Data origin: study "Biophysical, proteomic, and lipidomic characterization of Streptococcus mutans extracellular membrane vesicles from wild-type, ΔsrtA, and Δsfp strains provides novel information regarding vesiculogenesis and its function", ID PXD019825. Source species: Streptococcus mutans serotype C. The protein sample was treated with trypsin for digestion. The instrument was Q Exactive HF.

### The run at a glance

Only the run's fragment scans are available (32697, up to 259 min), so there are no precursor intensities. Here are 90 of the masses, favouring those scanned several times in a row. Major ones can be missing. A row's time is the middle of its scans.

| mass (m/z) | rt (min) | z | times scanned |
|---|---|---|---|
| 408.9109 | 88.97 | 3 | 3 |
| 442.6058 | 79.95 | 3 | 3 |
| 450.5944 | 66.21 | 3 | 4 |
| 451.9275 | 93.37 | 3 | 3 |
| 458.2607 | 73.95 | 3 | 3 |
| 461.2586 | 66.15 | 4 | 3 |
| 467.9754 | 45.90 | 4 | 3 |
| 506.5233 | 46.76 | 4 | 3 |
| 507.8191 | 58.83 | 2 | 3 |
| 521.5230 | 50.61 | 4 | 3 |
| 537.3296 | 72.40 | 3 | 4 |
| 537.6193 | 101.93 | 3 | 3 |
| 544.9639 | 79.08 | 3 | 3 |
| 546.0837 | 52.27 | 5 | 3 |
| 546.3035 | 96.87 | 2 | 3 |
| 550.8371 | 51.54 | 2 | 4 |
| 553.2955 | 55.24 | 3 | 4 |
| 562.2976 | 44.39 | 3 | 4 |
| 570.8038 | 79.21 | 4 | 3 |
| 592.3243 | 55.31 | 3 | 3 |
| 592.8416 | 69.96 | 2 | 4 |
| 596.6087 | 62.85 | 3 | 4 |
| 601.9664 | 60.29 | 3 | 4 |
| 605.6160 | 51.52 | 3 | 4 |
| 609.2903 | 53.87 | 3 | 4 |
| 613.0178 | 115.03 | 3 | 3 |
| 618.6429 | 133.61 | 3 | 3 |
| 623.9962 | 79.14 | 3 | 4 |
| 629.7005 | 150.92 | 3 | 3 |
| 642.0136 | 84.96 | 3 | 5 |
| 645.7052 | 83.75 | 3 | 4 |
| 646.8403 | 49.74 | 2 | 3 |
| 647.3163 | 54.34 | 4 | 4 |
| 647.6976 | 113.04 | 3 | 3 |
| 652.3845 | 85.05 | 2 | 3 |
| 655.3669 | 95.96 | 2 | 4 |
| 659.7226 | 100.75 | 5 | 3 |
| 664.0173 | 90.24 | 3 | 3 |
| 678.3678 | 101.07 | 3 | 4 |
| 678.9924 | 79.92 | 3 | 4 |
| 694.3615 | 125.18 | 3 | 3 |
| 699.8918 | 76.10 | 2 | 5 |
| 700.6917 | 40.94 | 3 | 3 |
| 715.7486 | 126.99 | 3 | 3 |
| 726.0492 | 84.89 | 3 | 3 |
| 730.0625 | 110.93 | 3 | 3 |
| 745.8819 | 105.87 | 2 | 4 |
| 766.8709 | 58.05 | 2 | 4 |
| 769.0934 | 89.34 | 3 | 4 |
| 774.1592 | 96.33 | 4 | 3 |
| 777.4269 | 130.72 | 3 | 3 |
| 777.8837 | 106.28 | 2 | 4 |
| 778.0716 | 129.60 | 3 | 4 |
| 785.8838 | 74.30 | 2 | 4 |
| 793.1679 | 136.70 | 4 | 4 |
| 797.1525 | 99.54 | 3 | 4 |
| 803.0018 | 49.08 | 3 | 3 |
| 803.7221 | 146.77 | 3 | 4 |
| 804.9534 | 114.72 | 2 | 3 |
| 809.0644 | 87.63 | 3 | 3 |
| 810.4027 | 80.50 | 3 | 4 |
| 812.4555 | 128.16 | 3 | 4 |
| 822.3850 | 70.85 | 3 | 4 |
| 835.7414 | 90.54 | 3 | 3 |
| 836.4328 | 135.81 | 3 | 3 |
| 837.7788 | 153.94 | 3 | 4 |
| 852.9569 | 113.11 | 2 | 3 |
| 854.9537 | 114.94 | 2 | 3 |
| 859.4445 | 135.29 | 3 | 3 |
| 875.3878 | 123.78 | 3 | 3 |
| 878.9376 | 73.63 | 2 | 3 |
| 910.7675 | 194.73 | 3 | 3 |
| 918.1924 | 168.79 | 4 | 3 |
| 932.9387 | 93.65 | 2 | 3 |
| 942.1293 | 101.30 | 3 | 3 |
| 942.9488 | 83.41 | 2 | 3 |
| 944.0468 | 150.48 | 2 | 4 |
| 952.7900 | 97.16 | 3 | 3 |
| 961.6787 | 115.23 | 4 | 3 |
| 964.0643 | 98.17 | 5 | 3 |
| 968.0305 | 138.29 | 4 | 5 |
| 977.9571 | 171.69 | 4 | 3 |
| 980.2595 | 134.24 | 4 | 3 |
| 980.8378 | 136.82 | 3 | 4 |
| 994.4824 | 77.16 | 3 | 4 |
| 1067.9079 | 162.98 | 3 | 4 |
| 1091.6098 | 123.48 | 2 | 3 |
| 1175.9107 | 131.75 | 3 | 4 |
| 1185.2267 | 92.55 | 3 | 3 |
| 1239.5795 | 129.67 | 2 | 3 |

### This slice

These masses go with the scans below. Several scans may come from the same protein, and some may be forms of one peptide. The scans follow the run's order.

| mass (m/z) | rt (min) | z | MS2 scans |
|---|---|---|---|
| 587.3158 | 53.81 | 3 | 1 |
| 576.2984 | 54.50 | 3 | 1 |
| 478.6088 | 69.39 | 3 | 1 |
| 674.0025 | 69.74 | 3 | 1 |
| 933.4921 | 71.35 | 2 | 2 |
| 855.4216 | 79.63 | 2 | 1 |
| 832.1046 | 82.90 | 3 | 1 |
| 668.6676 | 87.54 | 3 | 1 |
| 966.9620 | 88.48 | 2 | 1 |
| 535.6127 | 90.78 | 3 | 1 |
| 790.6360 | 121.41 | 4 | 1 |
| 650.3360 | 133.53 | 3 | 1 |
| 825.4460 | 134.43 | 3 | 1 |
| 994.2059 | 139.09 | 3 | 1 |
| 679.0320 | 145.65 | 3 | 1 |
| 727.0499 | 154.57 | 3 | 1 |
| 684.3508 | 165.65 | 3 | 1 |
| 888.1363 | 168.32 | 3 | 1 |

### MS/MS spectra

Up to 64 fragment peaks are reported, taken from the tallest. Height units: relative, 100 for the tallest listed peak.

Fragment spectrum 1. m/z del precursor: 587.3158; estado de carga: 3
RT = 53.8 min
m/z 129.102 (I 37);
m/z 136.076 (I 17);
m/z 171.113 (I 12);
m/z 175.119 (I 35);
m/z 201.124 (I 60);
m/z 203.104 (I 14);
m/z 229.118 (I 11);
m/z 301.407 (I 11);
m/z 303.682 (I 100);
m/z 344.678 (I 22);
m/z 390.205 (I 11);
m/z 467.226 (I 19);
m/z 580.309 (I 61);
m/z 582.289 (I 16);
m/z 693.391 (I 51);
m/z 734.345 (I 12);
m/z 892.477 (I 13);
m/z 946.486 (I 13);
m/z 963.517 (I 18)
Best candidate: KENLNPTAAQILYER
ID confidence: 90%
Assignments: 175.119 is y1; 467.226 is y3; 580.309 is y4; 693.391 is y5; 892.477 is y7; 963.517 is y8; 946.486 is y8-NH3; 582.289 is b5-NH3; 390.205 is b7-H2O^2; 136.076 is imm Y

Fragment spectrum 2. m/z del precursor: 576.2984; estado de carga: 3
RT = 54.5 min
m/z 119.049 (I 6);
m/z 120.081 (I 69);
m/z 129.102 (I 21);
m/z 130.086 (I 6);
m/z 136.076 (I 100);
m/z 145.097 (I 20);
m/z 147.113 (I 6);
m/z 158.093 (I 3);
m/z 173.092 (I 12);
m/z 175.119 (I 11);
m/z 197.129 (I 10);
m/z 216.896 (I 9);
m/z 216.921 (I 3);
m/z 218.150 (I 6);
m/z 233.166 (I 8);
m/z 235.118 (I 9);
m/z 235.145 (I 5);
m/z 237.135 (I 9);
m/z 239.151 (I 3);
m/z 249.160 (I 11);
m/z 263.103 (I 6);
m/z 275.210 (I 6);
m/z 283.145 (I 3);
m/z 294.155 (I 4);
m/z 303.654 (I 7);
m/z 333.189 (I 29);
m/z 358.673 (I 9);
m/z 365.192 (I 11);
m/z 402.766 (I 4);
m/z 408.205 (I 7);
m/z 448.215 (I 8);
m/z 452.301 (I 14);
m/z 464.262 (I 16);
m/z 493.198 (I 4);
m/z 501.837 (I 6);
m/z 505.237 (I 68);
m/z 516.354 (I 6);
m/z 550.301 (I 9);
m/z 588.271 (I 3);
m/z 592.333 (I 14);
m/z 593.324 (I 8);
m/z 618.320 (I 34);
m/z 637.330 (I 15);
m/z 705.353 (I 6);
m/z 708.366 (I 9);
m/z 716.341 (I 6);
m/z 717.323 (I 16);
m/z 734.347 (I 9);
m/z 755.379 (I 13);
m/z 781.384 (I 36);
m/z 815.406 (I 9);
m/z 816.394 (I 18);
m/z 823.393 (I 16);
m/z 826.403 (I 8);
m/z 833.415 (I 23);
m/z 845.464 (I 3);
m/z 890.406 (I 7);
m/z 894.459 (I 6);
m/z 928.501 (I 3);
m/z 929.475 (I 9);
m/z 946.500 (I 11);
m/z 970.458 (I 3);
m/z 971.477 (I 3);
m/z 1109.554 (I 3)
Best candidate: QLPHEEVIYIGDSAR
ID confidence: 99%
Assignments: 175.119 is y1; 333.189 is y3; 448.215 is y4; 505.237 is y5; 618.320 is y6; 781.384 is y7; 734.347 is b6; 833.415 is b7; 946.500 is b8; 1109.554 is b9; 158.093 is y1-NH3; 716.341 is b6-H2O; 717.323 is b6-NH3; 358.673 is b6-H2O^2; 815.406 is b7-H2O; 816.394 is b7-NH3; 408.205 is b7-H2O^2; 929.475 is b8-NH3; 235.118 is int(PH); 705.353 is int(PHEEVI); 136.076 is imm Y
Likely co-fragmented peptide: VHGAVQYFDASGFQAK (3+, m/z 575.62): 147.113 is y1; 218.150 is y2; 237.135 is b2; 294.155 is b3; 365.192 is b4; 464.262 is b5; 550.301 is y5; 637.330 is y6; 708.366 is y7; 755.379 is b7; 823.393 is y8; 970.458 is y9

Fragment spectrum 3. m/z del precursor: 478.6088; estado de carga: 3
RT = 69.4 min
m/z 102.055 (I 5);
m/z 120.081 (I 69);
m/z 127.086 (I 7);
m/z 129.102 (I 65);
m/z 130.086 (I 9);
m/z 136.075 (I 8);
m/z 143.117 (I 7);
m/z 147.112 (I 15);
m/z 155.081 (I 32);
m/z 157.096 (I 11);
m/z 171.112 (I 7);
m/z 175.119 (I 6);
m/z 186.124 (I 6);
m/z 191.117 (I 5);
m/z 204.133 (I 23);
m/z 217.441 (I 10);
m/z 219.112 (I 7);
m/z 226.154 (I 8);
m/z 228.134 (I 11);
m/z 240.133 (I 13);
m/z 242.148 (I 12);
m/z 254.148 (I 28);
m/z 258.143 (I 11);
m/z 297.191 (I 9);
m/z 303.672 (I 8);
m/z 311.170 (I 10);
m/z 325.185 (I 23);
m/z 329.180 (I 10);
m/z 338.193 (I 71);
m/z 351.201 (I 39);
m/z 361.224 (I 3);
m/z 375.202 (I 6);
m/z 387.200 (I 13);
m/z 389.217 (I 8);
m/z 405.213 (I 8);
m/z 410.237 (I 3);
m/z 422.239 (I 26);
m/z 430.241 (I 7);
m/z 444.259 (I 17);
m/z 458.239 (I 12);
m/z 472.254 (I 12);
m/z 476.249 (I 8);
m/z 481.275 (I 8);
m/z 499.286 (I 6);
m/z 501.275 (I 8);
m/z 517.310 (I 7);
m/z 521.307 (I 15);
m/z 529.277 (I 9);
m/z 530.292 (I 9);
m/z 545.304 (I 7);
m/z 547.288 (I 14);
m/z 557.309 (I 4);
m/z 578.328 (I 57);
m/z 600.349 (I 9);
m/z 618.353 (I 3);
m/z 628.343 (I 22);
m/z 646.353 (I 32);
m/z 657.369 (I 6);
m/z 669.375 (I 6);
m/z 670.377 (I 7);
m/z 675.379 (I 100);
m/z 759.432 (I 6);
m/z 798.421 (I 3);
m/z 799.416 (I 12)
Best candidate: EKAVAFIPGVAFGK
ID confidence: 99%
Assignments: 147.112 is y1; 204.133 is y2; 351.201 is y3; 422.239 is y4; 521.307 is y5; 578.328 is y6; 675.379 is y7; 338.193 is y7^2; 258.143 is b2; 329.180 is b3; 499.286 is b5; 646.353 is b6; 759.432 is b7; 129.102 is y1-H2O; 130.086 is y1-NH3; 186.124 is y2-H2O; 405.213 is y4-NH3; 240.133 is b2-H2O; 311.170 is b3-H2O; 410.237 is b4-H2O; 481.275 is b5-H2O; 628.343 is b6-H2O; 102.055 is a1; 127.086 is int(PG-CO); 143.117 is int(AV-CO); 155.081 is int(PG); 157.096 is int(GV); 171.112 is int(AV); 191.117 is int(AF-CO); 219.112 is int(AF); 228.134 is int(GVA); 242.148 is int(AVA); 254.148 is int(PGV); 325.185 is int(PGVA); 375.202 is int(GVAF); 389.217 is int(AVAF); 472.254 is int(PGVAF); 529.277 is int(PGVAFG); 120.081 is imm F

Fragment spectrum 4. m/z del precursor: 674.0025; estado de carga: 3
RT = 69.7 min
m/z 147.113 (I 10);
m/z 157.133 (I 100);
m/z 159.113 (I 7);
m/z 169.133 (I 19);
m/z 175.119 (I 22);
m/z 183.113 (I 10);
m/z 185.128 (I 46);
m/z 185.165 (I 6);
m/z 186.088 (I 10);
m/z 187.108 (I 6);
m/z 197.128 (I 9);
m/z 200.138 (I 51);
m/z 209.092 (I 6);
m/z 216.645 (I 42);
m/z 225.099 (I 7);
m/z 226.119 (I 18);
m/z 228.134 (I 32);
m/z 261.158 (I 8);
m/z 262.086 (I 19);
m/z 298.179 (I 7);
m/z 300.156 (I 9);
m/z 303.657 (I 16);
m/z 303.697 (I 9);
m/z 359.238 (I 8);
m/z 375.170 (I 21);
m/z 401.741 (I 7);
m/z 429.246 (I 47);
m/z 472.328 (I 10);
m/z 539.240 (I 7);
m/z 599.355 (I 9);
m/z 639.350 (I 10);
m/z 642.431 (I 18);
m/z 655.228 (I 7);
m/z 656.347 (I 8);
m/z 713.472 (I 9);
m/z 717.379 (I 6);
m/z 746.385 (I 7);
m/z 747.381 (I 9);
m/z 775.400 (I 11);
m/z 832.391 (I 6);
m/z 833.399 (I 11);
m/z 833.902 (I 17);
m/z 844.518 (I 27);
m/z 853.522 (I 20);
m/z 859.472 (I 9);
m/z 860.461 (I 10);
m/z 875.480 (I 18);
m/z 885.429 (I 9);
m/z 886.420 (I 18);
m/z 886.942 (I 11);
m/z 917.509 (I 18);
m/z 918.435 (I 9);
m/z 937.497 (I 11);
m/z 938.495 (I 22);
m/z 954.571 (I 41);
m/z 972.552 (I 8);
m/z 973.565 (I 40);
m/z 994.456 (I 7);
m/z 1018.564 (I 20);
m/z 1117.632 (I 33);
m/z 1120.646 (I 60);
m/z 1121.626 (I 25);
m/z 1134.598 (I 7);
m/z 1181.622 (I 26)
Best candidate: AIDADESHYTGM[Oxidation]AGLLALR
ID confidence: 90%
Assignments: 175.119 is y1; 359.238 is y3; 472.328 is y4; 642.431 is y6; 713.472 is y7; 917.509 is y9; 1018.564 is y10; 1181.622 is y11; 918.435 is y17^2; 185.128 is b2; 300.156 is b3; 853.522 is y9-CH4SO; 954.571 is y10-CH4SO; 1117.632 is y11-CH4SO; 157.133 is a2

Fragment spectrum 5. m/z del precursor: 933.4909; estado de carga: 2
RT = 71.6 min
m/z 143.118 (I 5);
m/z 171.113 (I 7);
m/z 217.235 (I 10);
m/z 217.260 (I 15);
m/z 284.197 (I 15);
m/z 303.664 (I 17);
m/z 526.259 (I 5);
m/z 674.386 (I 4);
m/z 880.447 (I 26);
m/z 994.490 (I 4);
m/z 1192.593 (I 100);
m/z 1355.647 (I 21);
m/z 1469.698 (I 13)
Best candidate: AVILNYPTNPTGVTYSR
ID confidence: 99%
Assignments: 526.259 is y4; 880.447 is y8; 994.490 is y9; 1192.593 is y11; 1355.647 is y12; 1469.698 is y13; 171.113 is b2; 284.197 is b3; 674.386 is b6; 143.118 is a2

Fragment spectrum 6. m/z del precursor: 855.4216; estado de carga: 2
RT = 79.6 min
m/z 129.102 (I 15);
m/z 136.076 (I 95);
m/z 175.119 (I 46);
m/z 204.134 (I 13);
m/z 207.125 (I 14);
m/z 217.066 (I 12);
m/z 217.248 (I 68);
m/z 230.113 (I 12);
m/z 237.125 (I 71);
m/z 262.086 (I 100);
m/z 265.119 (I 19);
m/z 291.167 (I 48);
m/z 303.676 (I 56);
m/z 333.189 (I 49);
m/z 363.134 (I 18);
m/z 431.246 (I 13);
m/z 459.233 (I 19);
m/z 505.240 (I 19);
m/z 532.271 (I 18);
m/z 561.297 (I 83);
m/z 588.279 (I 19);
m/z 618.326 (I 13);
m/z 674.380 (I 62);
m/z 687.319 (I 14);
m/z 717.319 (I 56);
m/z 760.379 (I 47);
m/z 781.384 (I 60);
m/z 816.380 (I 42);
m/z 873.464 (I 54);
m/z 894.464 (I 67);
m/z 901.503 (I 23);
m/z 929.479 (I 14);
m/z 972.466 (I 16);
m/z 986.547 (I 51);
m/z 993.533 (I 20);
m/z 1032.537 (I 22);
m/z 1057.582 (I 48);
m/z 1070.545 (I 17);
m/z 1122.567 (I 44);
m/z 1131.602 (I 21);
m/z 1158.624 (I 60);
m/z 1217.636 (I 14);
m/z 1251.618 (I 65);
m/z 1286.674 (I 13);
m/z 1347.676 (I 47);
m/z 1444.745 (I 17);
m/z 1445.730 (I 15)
Against scan 2, this peptide measures about 17.04 Da lighter. Recurring here: scan 2's y1, y3, y5, y6 and y7. Shifted by that mass: scan 2's b6 to 717.319, b7 to 816.380.
Best candidate: [Gln->pyro-Glu]-QLPHEEVIYIGDSAR
ID confidence: 90%
Assignments: 175.119 is y1; 333.189 is y3; 505.240 is y5; 618.326 is y6; 781.384 is y7; 894.464 is y8; 993.533 is y9; 1122.567 is y10; 1251.618 is y11; 459.233 is b4; 588.279 is b5; 717.319 is b6; 816.380 is b7; 929.479 is b8; 136.076 is imm Y
Likely co-fragmented peptide: TYSAQTALLIDEEVR (2+, m/z 854.95): 265.119 is b2; 532.271 is y4; 760.379 is y6; 873.464 is y7; 986.547 is y8; 1057.582 is y9

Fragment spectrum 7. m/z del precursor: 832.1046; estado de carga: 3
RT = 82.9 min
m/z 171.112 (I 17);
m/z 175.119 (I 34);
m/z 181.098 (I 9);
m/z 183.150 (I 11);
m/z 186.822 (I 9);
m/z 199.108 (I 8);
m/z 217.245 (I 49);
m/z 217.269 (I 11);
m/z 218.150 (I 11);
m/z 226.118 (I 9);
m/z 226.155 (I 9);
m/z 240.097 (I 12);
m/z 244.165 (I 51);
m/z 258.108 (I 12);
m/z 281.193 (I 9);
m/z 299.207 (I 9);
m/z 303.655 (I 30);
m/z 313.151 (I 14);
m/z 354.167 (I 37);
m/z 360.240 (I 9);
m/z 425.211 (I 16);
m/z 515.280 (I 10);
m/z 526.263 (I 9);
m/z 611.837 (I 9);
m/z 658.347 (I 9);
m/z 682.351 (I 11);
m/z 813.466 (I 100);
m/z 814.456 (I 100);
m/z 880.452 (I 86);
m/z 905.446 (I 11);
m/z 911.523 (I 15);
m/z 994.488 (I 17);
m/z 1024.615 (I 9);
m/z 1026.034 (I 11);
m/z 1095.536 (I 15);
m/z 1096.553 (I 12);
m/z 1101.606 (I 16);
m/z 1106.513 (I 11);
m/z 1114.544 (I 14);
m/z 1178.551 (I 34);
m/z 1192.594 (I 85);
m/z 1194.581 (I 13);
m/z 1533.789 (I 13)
Best candidate: EGEALKAVILNYPTNPTGVTYSR isolated at M+1
ID confidence: 85%
Assignments: 175.119 is y1; 425.211 is y3; 526.263 is y4; 682.351 is y6; 880.452 is y8; 994.488 is y9; 1095.536 is y10; 1192.594 is y11; 911.523 is b9; 1024.615 is b10; 1026.034 is b20-H2O^2; 240.097 is int(GEA-H2O); 258.108 is int(GEA); 299.207 is int(KAV); 313.151 is int(PTN)

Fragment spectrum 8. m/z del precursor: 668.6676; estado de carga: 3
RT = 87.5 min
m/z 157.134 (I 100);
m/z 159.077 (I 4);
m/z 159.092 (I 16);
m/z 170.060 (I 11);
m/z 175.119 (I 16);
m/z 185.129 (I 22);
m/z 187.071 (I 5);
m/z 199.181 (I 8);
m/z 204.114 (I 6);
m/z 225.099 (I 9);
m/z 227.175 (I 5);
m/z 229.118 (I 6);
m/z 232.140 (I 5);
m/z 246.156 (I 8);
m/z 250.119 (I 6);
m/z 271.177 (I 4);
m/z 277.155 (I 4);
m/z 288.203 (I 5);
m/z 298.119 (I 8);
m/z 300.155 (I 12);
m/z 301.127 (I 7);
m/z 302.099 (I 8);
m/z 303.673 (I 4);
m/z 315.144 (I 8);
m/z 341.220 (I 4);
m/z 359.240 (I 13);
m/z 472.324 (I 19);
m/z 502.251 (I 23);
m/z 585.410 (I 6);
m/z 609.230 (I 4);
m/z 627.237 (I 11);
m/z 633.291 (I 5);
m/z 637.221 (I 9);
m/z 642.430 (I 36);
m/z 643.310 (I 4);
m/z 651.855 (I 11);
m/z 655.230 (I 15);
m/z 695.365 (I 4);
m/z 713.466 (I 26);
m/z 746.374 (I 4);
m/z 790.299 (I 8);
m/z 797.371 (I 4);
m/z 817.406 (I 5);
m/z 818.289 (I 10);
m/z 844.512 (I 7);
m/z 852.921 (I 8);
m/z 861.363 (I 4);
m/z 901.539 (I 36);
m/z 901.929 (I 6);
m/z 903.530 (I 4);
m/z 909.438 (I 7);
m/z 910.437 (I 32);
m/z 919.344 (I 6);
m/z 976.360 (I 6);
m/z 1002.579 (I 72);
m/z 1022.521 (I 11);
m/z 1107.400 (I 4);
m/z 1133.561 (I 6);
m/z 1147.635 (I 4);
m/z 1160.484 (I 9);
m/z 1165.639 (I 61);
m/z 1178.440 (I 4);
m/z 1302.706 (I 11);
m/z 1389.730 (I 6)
Against scan 4, this peptide measures about 16.00 Da lighter. The peaks in common include scan 4's b2, b3, y1, y3, y4, y6 and y7. Moved by the same mass, divided by the ion's charge: that scan's y10 to 1002.579, y11 to 1165.639, y17^2 to 910.437.
Best candidate: AIDADESHYTGMAGLLALR
ID confidence: 99%
Assignments: 175.119 is y1; 288.203 is y2; 359.240 is y3; 472.324 is y4; 585.410 is y5; 642.430 is y6; 713.466 is y7; 844.512 is y8; 1002.579 is y10; 1165.639 is y11; 1302.706 is y12; 651.855 is y12^2; 1389.730 is y13; 695.365 is y13^2; 817.406 is y15^2; 852.921 is y16^2; 910.437 is y17^2; 185.129 is b2; 300.155 is b3; 1160.484 is b11; 271.177 is y2-NH3; 1147.635 is y11-H2O; 901.929 is y17-NH3^2; 157.134 is a2; 159.077 is int(TG); 187.071 is int(DA); 199.181 is int(LL-CO); 225.099 is int(SH); 227.175 is int(LL); 229.118 is int(ID); 301.127 is int(HY); 302.099 is int(DAD)
Likely co-fragmented peptide: WQLYLMPEEK (2+, m/z 668.83): 315.144 is b2; 502.251 is y4; 633.291 is y5; 746.374 is y6; 909.438 is y7; 1022.521 is y8

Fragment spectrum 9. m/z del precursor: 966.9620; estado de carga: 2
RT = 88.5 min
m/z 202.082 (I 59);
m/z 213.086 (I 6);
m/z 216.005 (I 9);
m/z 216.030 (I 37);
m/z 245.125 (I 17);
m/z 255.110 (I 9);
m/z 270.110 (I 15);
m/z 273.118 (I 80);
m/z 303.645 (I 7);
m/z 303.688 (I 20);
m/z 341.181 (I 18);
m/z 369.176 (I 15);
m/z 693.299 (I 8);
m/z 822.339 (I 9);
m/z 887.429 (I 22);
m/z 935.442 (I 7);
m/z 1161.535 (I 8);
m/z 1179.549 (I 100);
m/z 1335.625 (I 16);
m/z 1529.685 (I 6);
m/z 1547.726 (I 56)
Best candidate: NSALPDGVPFLEDQTDSK
ID confidence: 90%
Assignments: 693.299 is y6; 822.339 is y7; 935.442 is y8; 1179.549 is y10; 1335.625 is y12; 1547.726 is y14; 202.082 is b2; 273.118 is b3; 1161.535 is y10-H2O; 1529.685 is y14-H2O; 255.110 is b3-H2O; 369.176 is b4-NH3; 245.125 is a3; 213.086 is int(PD); 270.110 is int(PDG)

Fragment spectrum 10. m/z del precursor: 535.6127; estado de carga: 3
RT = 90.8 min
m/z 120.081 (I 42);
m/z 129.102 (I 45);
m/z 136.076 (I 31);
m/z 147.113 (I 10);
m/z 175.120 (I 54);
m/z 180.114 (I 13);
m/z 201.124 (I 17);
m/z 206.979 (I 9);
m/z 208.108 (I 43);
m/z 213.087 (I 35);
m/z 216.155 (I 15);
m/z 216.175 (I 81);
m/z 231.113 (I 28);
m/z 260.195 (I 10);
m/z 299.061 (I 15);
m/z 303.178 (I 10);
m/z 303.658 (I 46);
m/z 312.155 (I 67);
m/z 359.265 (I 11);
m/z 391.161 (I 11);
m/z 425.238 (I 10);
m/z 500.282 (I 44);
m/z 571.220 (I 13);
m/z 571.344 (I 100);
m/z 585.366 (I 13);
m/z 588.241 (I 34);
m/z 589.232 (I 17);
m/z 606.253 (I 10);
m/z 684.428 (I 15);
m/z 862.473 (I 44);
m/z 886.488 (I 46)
Best candidate: QFDQSISDIPDVLK
ID confidence: 99%
Assignments: 147.113 is y1; 260.195 is y2; 359.265 is y3; 571.344 is y5; 684.428 is y6; 886.488 is y8; 391.161 is b3; 606.253 is b5; 129.102 is y1-H2O; 588.241 is b5-H2O; 312.155 is int(PDV); 425.238 is int(IPDV); 120.081 is imm F

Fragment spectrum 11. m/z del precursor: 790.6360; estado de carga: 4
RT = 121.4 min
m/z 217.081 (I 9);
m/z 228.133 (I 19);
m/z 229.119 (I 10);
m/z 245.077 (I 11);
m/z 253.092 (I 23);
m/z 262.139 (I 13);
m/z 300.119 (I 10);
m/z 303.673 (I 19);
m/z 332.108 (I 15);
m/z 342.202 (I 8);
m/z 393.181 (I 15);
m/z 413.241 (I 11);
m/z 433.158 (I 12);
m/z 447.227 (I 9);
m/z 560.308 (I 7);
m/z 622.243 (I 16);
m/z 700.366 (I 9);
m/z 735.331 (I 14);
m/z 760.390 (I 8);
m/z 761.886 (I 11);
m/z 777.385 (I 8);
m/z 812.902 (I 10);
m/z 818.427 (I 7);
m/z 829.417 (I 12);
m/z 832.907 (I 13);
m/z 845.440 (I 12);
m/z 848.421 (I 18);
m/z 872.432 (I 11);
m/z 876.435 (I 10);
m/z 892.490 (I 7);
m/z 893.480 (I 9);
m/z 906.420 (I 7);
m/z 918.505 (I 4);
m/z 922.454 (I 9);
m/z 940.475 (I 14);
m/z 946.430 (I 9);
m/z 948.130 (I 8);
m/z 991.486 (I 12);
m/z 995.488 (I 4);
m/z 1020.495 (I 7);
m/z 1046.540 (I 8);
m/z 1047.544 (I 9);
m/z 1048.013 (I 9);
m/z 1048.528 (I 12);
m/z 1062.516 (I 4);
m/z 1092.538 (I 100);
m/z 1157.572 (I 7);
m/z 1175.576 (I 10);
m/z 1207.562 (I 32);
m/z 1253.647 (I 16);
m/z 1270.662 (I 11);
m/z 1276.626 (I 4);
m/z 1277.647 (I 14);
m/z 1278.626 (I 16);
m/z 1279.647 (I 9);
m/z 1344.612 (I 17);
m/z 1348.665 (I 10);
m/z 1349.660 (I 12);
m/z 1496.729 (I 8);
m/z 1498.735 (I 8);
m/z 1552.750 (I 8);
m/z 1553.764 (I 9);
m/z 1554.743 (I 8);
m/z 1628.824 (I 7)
Best candidate: TSEDIEAFLRPDLSQLHDPFLLNDMDK
ID confidence: 90%
Assignments: 262.139 is y2; 393.181 is y3; 622.243 is y5; 735.331 is y6; 848.421 is y7; 995.488 is y8; 1092.538 is y9; 1207.562 is y10; 1344.612 is y11; 948.130 is y24^3; 433.158 is b4; 300.119 is b3-H2O; 332.108 is int(SED); 700.366 is int(PFLLND)

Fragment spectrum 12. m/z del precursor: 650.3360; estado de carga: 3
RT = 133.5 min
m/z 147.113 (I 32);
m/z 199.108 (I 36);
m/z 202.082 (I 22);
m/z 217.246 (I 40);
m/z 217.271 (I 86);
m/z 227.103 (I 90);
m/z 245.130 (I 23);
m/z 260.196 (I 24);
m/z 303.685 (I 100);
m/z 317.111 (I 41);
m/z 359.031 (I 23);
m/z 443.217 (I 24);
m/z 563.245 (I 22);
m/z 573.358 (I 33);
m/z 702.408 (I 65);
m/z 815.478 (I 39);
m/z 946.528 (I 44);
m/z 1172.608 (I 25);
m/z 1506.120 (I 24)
Best candidate: SNDFVLTPEMLEEAILK
ID confidence: 99%
Assignments: 147.113 is y1; 260.196 is y2; 573.358 is y5; 702.408 is y6; 815.478 is y7; 946.528 is y8; 1172.608 is y10; 202.082 is b2; 317.111 is b3; 563.245 is b5; 199.108 is int(TP); 227.103 is int(PE); 245.130 is int(ML)

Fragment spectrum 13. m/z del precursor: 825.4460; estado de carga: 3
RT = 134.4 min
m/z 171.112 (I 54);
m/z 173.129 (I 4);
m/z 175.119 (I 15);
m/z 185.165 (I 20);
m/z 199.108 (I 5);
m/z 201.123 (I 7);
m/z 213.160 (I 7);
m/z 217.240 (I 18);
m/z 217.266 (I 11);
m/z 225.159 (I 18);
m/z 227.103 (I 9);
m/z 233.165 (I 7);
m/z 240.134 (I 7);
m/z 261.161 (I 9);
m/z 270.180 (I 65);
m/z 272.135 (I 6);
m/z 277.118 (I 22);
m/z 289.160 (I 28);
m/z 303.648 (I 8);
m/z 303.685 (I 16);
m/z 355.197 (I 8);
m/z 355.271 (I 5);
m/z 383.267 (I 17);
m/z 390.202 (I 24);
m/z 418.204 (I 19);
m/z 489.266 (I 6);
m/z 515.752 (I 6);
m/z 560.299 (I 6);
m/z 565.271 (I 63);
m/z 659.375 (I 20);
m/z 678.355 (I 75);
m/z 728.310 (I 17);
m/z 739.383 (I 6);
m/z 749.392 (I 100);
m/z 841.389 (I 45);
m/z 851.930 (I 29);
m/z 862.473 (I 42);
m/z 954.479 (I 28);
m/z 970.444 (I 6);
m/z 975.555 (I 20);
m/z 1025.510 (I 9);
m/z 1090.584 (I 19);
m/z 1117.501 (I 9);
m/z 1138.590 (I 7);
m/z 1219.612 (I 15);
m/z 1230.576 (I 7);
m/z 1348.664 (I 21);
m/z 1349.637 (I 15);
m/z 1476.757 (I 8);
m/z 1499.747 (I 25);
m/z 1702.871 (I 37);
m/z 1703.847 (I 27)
Best candidate: AVVLFEIPEKEEDLLALFENR
ID confidence: 99%
Assignments: 175.119 is y1; 289.160 is y2; 418.204 is y3; 565.271 is y4; 678.355 is y5; 749.392 is y6; 862.473 is y7; 975.555 is y8; 1090.584 is y9; 1219.612 is y10; 1348.664 is y11; 1476.757 is y12; 1702.871 is y14; 851.930 is y14^2; 171.112 is b2; 270.180 is b3; 383.267 is b4; 659.375 is b6; 1499.747 is b13; 272.135 is y2-NH3; 355.271 is a4; 185.165 is int(VL-CO); 199.108 is int(PE-CO); 213.160 is int(VL); 227.103 is int(PE); 233.165 is int(LF-CO); 261.161 is int(LF); 277.118 is int(FE); 355.197 is int(PEK); 390.202 is int(LFE); 489.266 is int(VLFE); 728.310 is int(PEKEED)

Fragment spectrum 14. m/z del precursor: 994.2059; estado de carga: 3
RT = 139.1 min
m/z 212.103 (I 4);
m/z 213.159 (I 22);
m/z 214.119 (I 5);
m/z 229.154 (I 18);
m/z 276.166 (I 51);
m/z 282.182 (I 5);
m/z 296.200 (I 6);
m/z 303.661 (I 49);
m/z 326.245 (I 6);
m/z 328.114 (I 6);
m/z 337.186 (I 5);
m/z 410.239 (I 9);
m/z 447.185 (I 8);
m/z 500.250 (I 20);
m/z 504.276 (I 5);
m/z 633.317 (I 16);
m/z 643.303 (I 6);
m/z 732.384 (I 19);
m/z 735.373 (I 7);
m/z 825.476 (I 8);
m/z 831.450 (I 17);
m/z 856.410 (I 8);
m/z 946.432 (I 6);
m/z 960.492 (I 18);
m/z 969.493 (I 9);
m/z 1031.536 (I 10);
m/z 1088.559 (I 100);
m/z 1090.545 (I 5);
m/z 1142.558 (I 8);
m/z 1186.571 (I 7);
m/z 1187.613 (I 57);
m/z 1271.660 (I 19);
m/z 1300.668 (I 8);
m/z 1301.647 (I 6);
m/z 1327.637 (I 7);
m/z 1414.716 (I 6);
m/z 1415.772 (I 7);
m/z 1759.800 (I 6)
Best candidate: VLLPAPAYPGYEPVVNLVGAEVVEIDTR
ID confidence: 90%
Assignments: 276.166 is y2; 504.276 is y4; 633.317 is y5; 732.384 is y6; 831.450 is y7; 960.492 is y8; 1031.536 is y9; 1088.559 is y10; 1187.613 is y11; 213.159 is b2; 326.245 is b3; 825.476 is b8; 1271.660 is b12; 214.119 is int(VN); 282.182 is int(LPA); 337.186 is int(PAPA); 410.239 is int(PVVN); 447.185 is int(PGYE); 500.250 is int(PAPAY); 643.303 is int(PGYEPV)

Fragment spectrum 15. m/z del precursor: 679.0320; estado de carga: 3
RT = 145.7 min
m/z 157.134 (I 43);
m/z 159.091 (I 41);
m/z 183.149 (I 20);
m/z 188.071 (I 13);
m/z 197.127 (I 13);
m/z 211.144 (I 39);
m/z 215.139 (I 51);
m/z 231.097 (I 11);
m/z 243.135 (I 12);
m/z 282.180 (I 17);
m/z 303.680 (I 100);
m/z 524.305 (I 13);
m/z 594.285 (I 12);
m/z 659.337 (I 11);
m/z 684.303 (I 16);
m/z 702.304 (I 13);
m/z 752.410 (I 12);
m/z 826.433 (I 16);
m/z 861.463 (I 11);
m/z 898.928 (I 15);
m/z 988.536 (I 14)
Best candidate: EIASDWLPLAIEVEHVTL
ID confidence: 60%
Assignments: 826.433 is y7; 861.463 is y15^2; 243.135 is b2; 702.304 is b6; 684.303 is b6-H2O; 215.139 is a2; 282.180 is int(PLA); 524.305 is int(PLAIE); 159.091 is imm W

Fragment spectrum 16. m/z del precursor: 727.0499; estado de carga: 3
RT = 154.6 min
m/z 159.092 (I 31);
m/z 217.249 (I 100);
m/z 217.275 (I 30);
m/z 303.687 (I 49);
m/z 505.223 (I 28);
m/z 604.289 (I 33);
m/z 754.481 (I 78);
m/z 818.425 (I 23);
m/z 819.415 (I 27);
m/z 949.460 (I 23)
Best candidate: KTIVQAIFEEAMTLVDENK
ID confidence: 90%
Assignments: 505.223 is y4; 604.289 is y5; 818.425 is y7; 949.460 is y8; 754.481 is b7

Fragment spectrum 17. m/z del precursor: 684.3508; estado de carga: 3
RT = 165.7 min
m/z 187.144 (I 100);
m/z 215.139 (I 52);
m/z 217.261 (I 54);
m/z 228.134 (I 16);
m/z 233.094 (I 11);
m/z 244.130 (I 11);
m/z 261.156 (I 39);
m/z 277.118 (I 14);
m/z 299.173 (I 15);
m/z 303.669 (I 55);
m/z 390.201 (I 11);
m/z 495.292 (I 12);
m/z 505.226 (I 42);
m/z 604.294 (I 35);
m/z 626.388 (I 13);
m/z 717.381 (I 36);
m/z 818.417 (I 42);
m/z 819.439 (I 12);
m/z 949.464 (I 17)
Against scan 16, this peptide measures about 128.10 Da lighter. Shared peaks include that scan's y4, y5 and y8. Shifted by that mass: that scan's b7 to 626.388 (b6 here).
Best candidate: TIVQAIFEEAMTLVDENK
ID confidence: 99%
Assignments: 261.156 is y2; 390.201 is y3; 505.226 is y4; 604.294 is y5; 717.381 is y6; 949.464 is y8; 215.139 is b2; 626.388 is b6; 244.130 is y2-NH3; 495.292 is b5-H2O; 187.144 is a2; 228.134 is int(VQ); 233.094 is int(MT); 277.118 is int(FE); 299.173 is int(VQA)

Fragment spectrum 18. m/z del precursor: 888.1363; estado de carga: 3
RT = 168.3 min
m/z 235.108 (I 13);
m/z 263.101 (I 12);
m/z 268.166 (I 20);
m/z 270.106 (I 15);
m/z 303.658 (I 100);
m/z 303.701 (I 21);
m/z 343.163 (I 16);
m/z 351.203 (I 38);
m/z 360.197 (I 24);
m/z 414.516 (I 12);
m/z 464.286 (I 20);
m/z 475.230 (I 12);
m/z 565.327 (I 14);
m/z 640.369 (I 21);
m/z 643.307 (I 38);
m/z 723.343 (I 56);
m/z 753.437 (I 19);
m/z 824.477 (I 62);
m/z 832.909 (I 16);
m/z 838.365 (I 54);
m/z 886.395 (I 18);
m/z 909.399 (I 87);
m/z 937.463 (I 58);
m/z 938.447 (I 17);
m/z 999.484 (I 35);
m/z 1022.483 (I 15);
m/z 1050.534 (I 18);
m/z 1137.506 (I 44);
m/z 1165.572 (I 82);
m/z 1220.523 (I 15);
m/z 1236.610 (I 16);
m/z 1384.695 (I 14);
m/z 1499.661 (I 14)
Best candidate: VGLQELIALAGVDFADINEETIGFK
ID confidence: 90%
Assignments: 351.203 is y3; 464.286 is y4; 565.327 is y5; 937.463 is y8; 1050.534 is y9; 1165.572 is y10; 1236.610 is y11; 640.369 is b6; 753.437 is b7; 824.477 is b8; 343.163 is int(DIN)

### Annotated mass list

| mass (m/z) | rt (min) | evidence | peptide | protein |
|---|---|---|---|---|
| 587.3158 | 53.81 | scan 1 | KENLNPTAAQILYER | recJ |
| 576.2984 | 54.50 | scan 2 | QLPHEEVIYIGDSAR | murI |
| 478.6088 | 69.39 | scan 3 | EKAVAFIPGVAFGK | Aminotransferase (Q8DWM1) |
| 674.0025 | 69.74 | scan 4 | AIDADESHYTGM[Oxidation]AGLLALR | Aminotransferase (Q8DWM1) |
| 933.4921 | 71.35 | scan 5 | AVILNYPTNPTGVTYSR | Aminotransferase (Q8DWM1) |
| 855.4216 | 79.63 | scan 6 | [Gln->pyro-Glu]-QLPHEEVIYIGDSAR | murI |
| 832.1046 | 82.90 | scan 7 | EGEALKAVILNYPTNPTGVTYSR isolated at M+1 | Aminotransferase (Q8DWM1) |
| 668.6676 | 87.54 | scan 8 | AIDADESHYTGMAGLLALR | Aminotransferase (Q8DWM1) |
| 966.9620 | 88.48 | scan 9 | NSALPDGVPFLEDQTDSK | recJ |
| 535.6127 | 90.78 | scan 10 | QFDQSISDIPDVLK | Aminotransferase (Q8DWM1) |
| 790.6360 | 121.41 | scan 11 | TSEDIEAFLRPDLSQLHDPFLLNDMDK | recJ |
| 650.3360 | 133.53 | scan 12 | SNDFVLTPEMLEEAILK | Aminotransferase (Q8DWM1) |
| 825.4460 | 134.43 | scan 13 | AVVLFEIPEKEEDLLALFENR | recJ |
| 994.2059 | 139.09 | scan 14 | VLLPAPAYPGYEPVVNLVGAEVVEIDTR | Aminotransferase (Q8DWM1) |
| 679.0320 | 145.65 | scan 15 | EIASDWLPLAIEVEHVTL (uncertain) | murI, if the peptide is right |
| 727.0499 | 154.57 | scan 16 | KTIVQAIFEEAMTLVDENK | recJ |
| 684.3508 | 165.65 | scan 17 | TIVQAIFEEAMTLVDENK | recJ |
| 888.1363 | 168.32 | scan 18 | VGLQELIALAGVDFADINEETIGFK | recJ |

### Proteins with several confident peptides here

- Scans 1, 9, 11, 13, 16, 17 and 18: 7 peptides of Single-stranded-DNA-specific exonuclease RecJ (recJ, A0AAX1K3K9). These scans cover residues 25-39, 43-69, 256-280, 324-342 and 571-609 of its 734 residues.
- Scans 3, 4, 5, 7, 8, 10, 12 and 14: 7 peptides of Aminotransferase (SMU_24, Q8DWM1). These scans cover residues 21-34, 55-73, 118-185 and 345-358 of its 391 residues.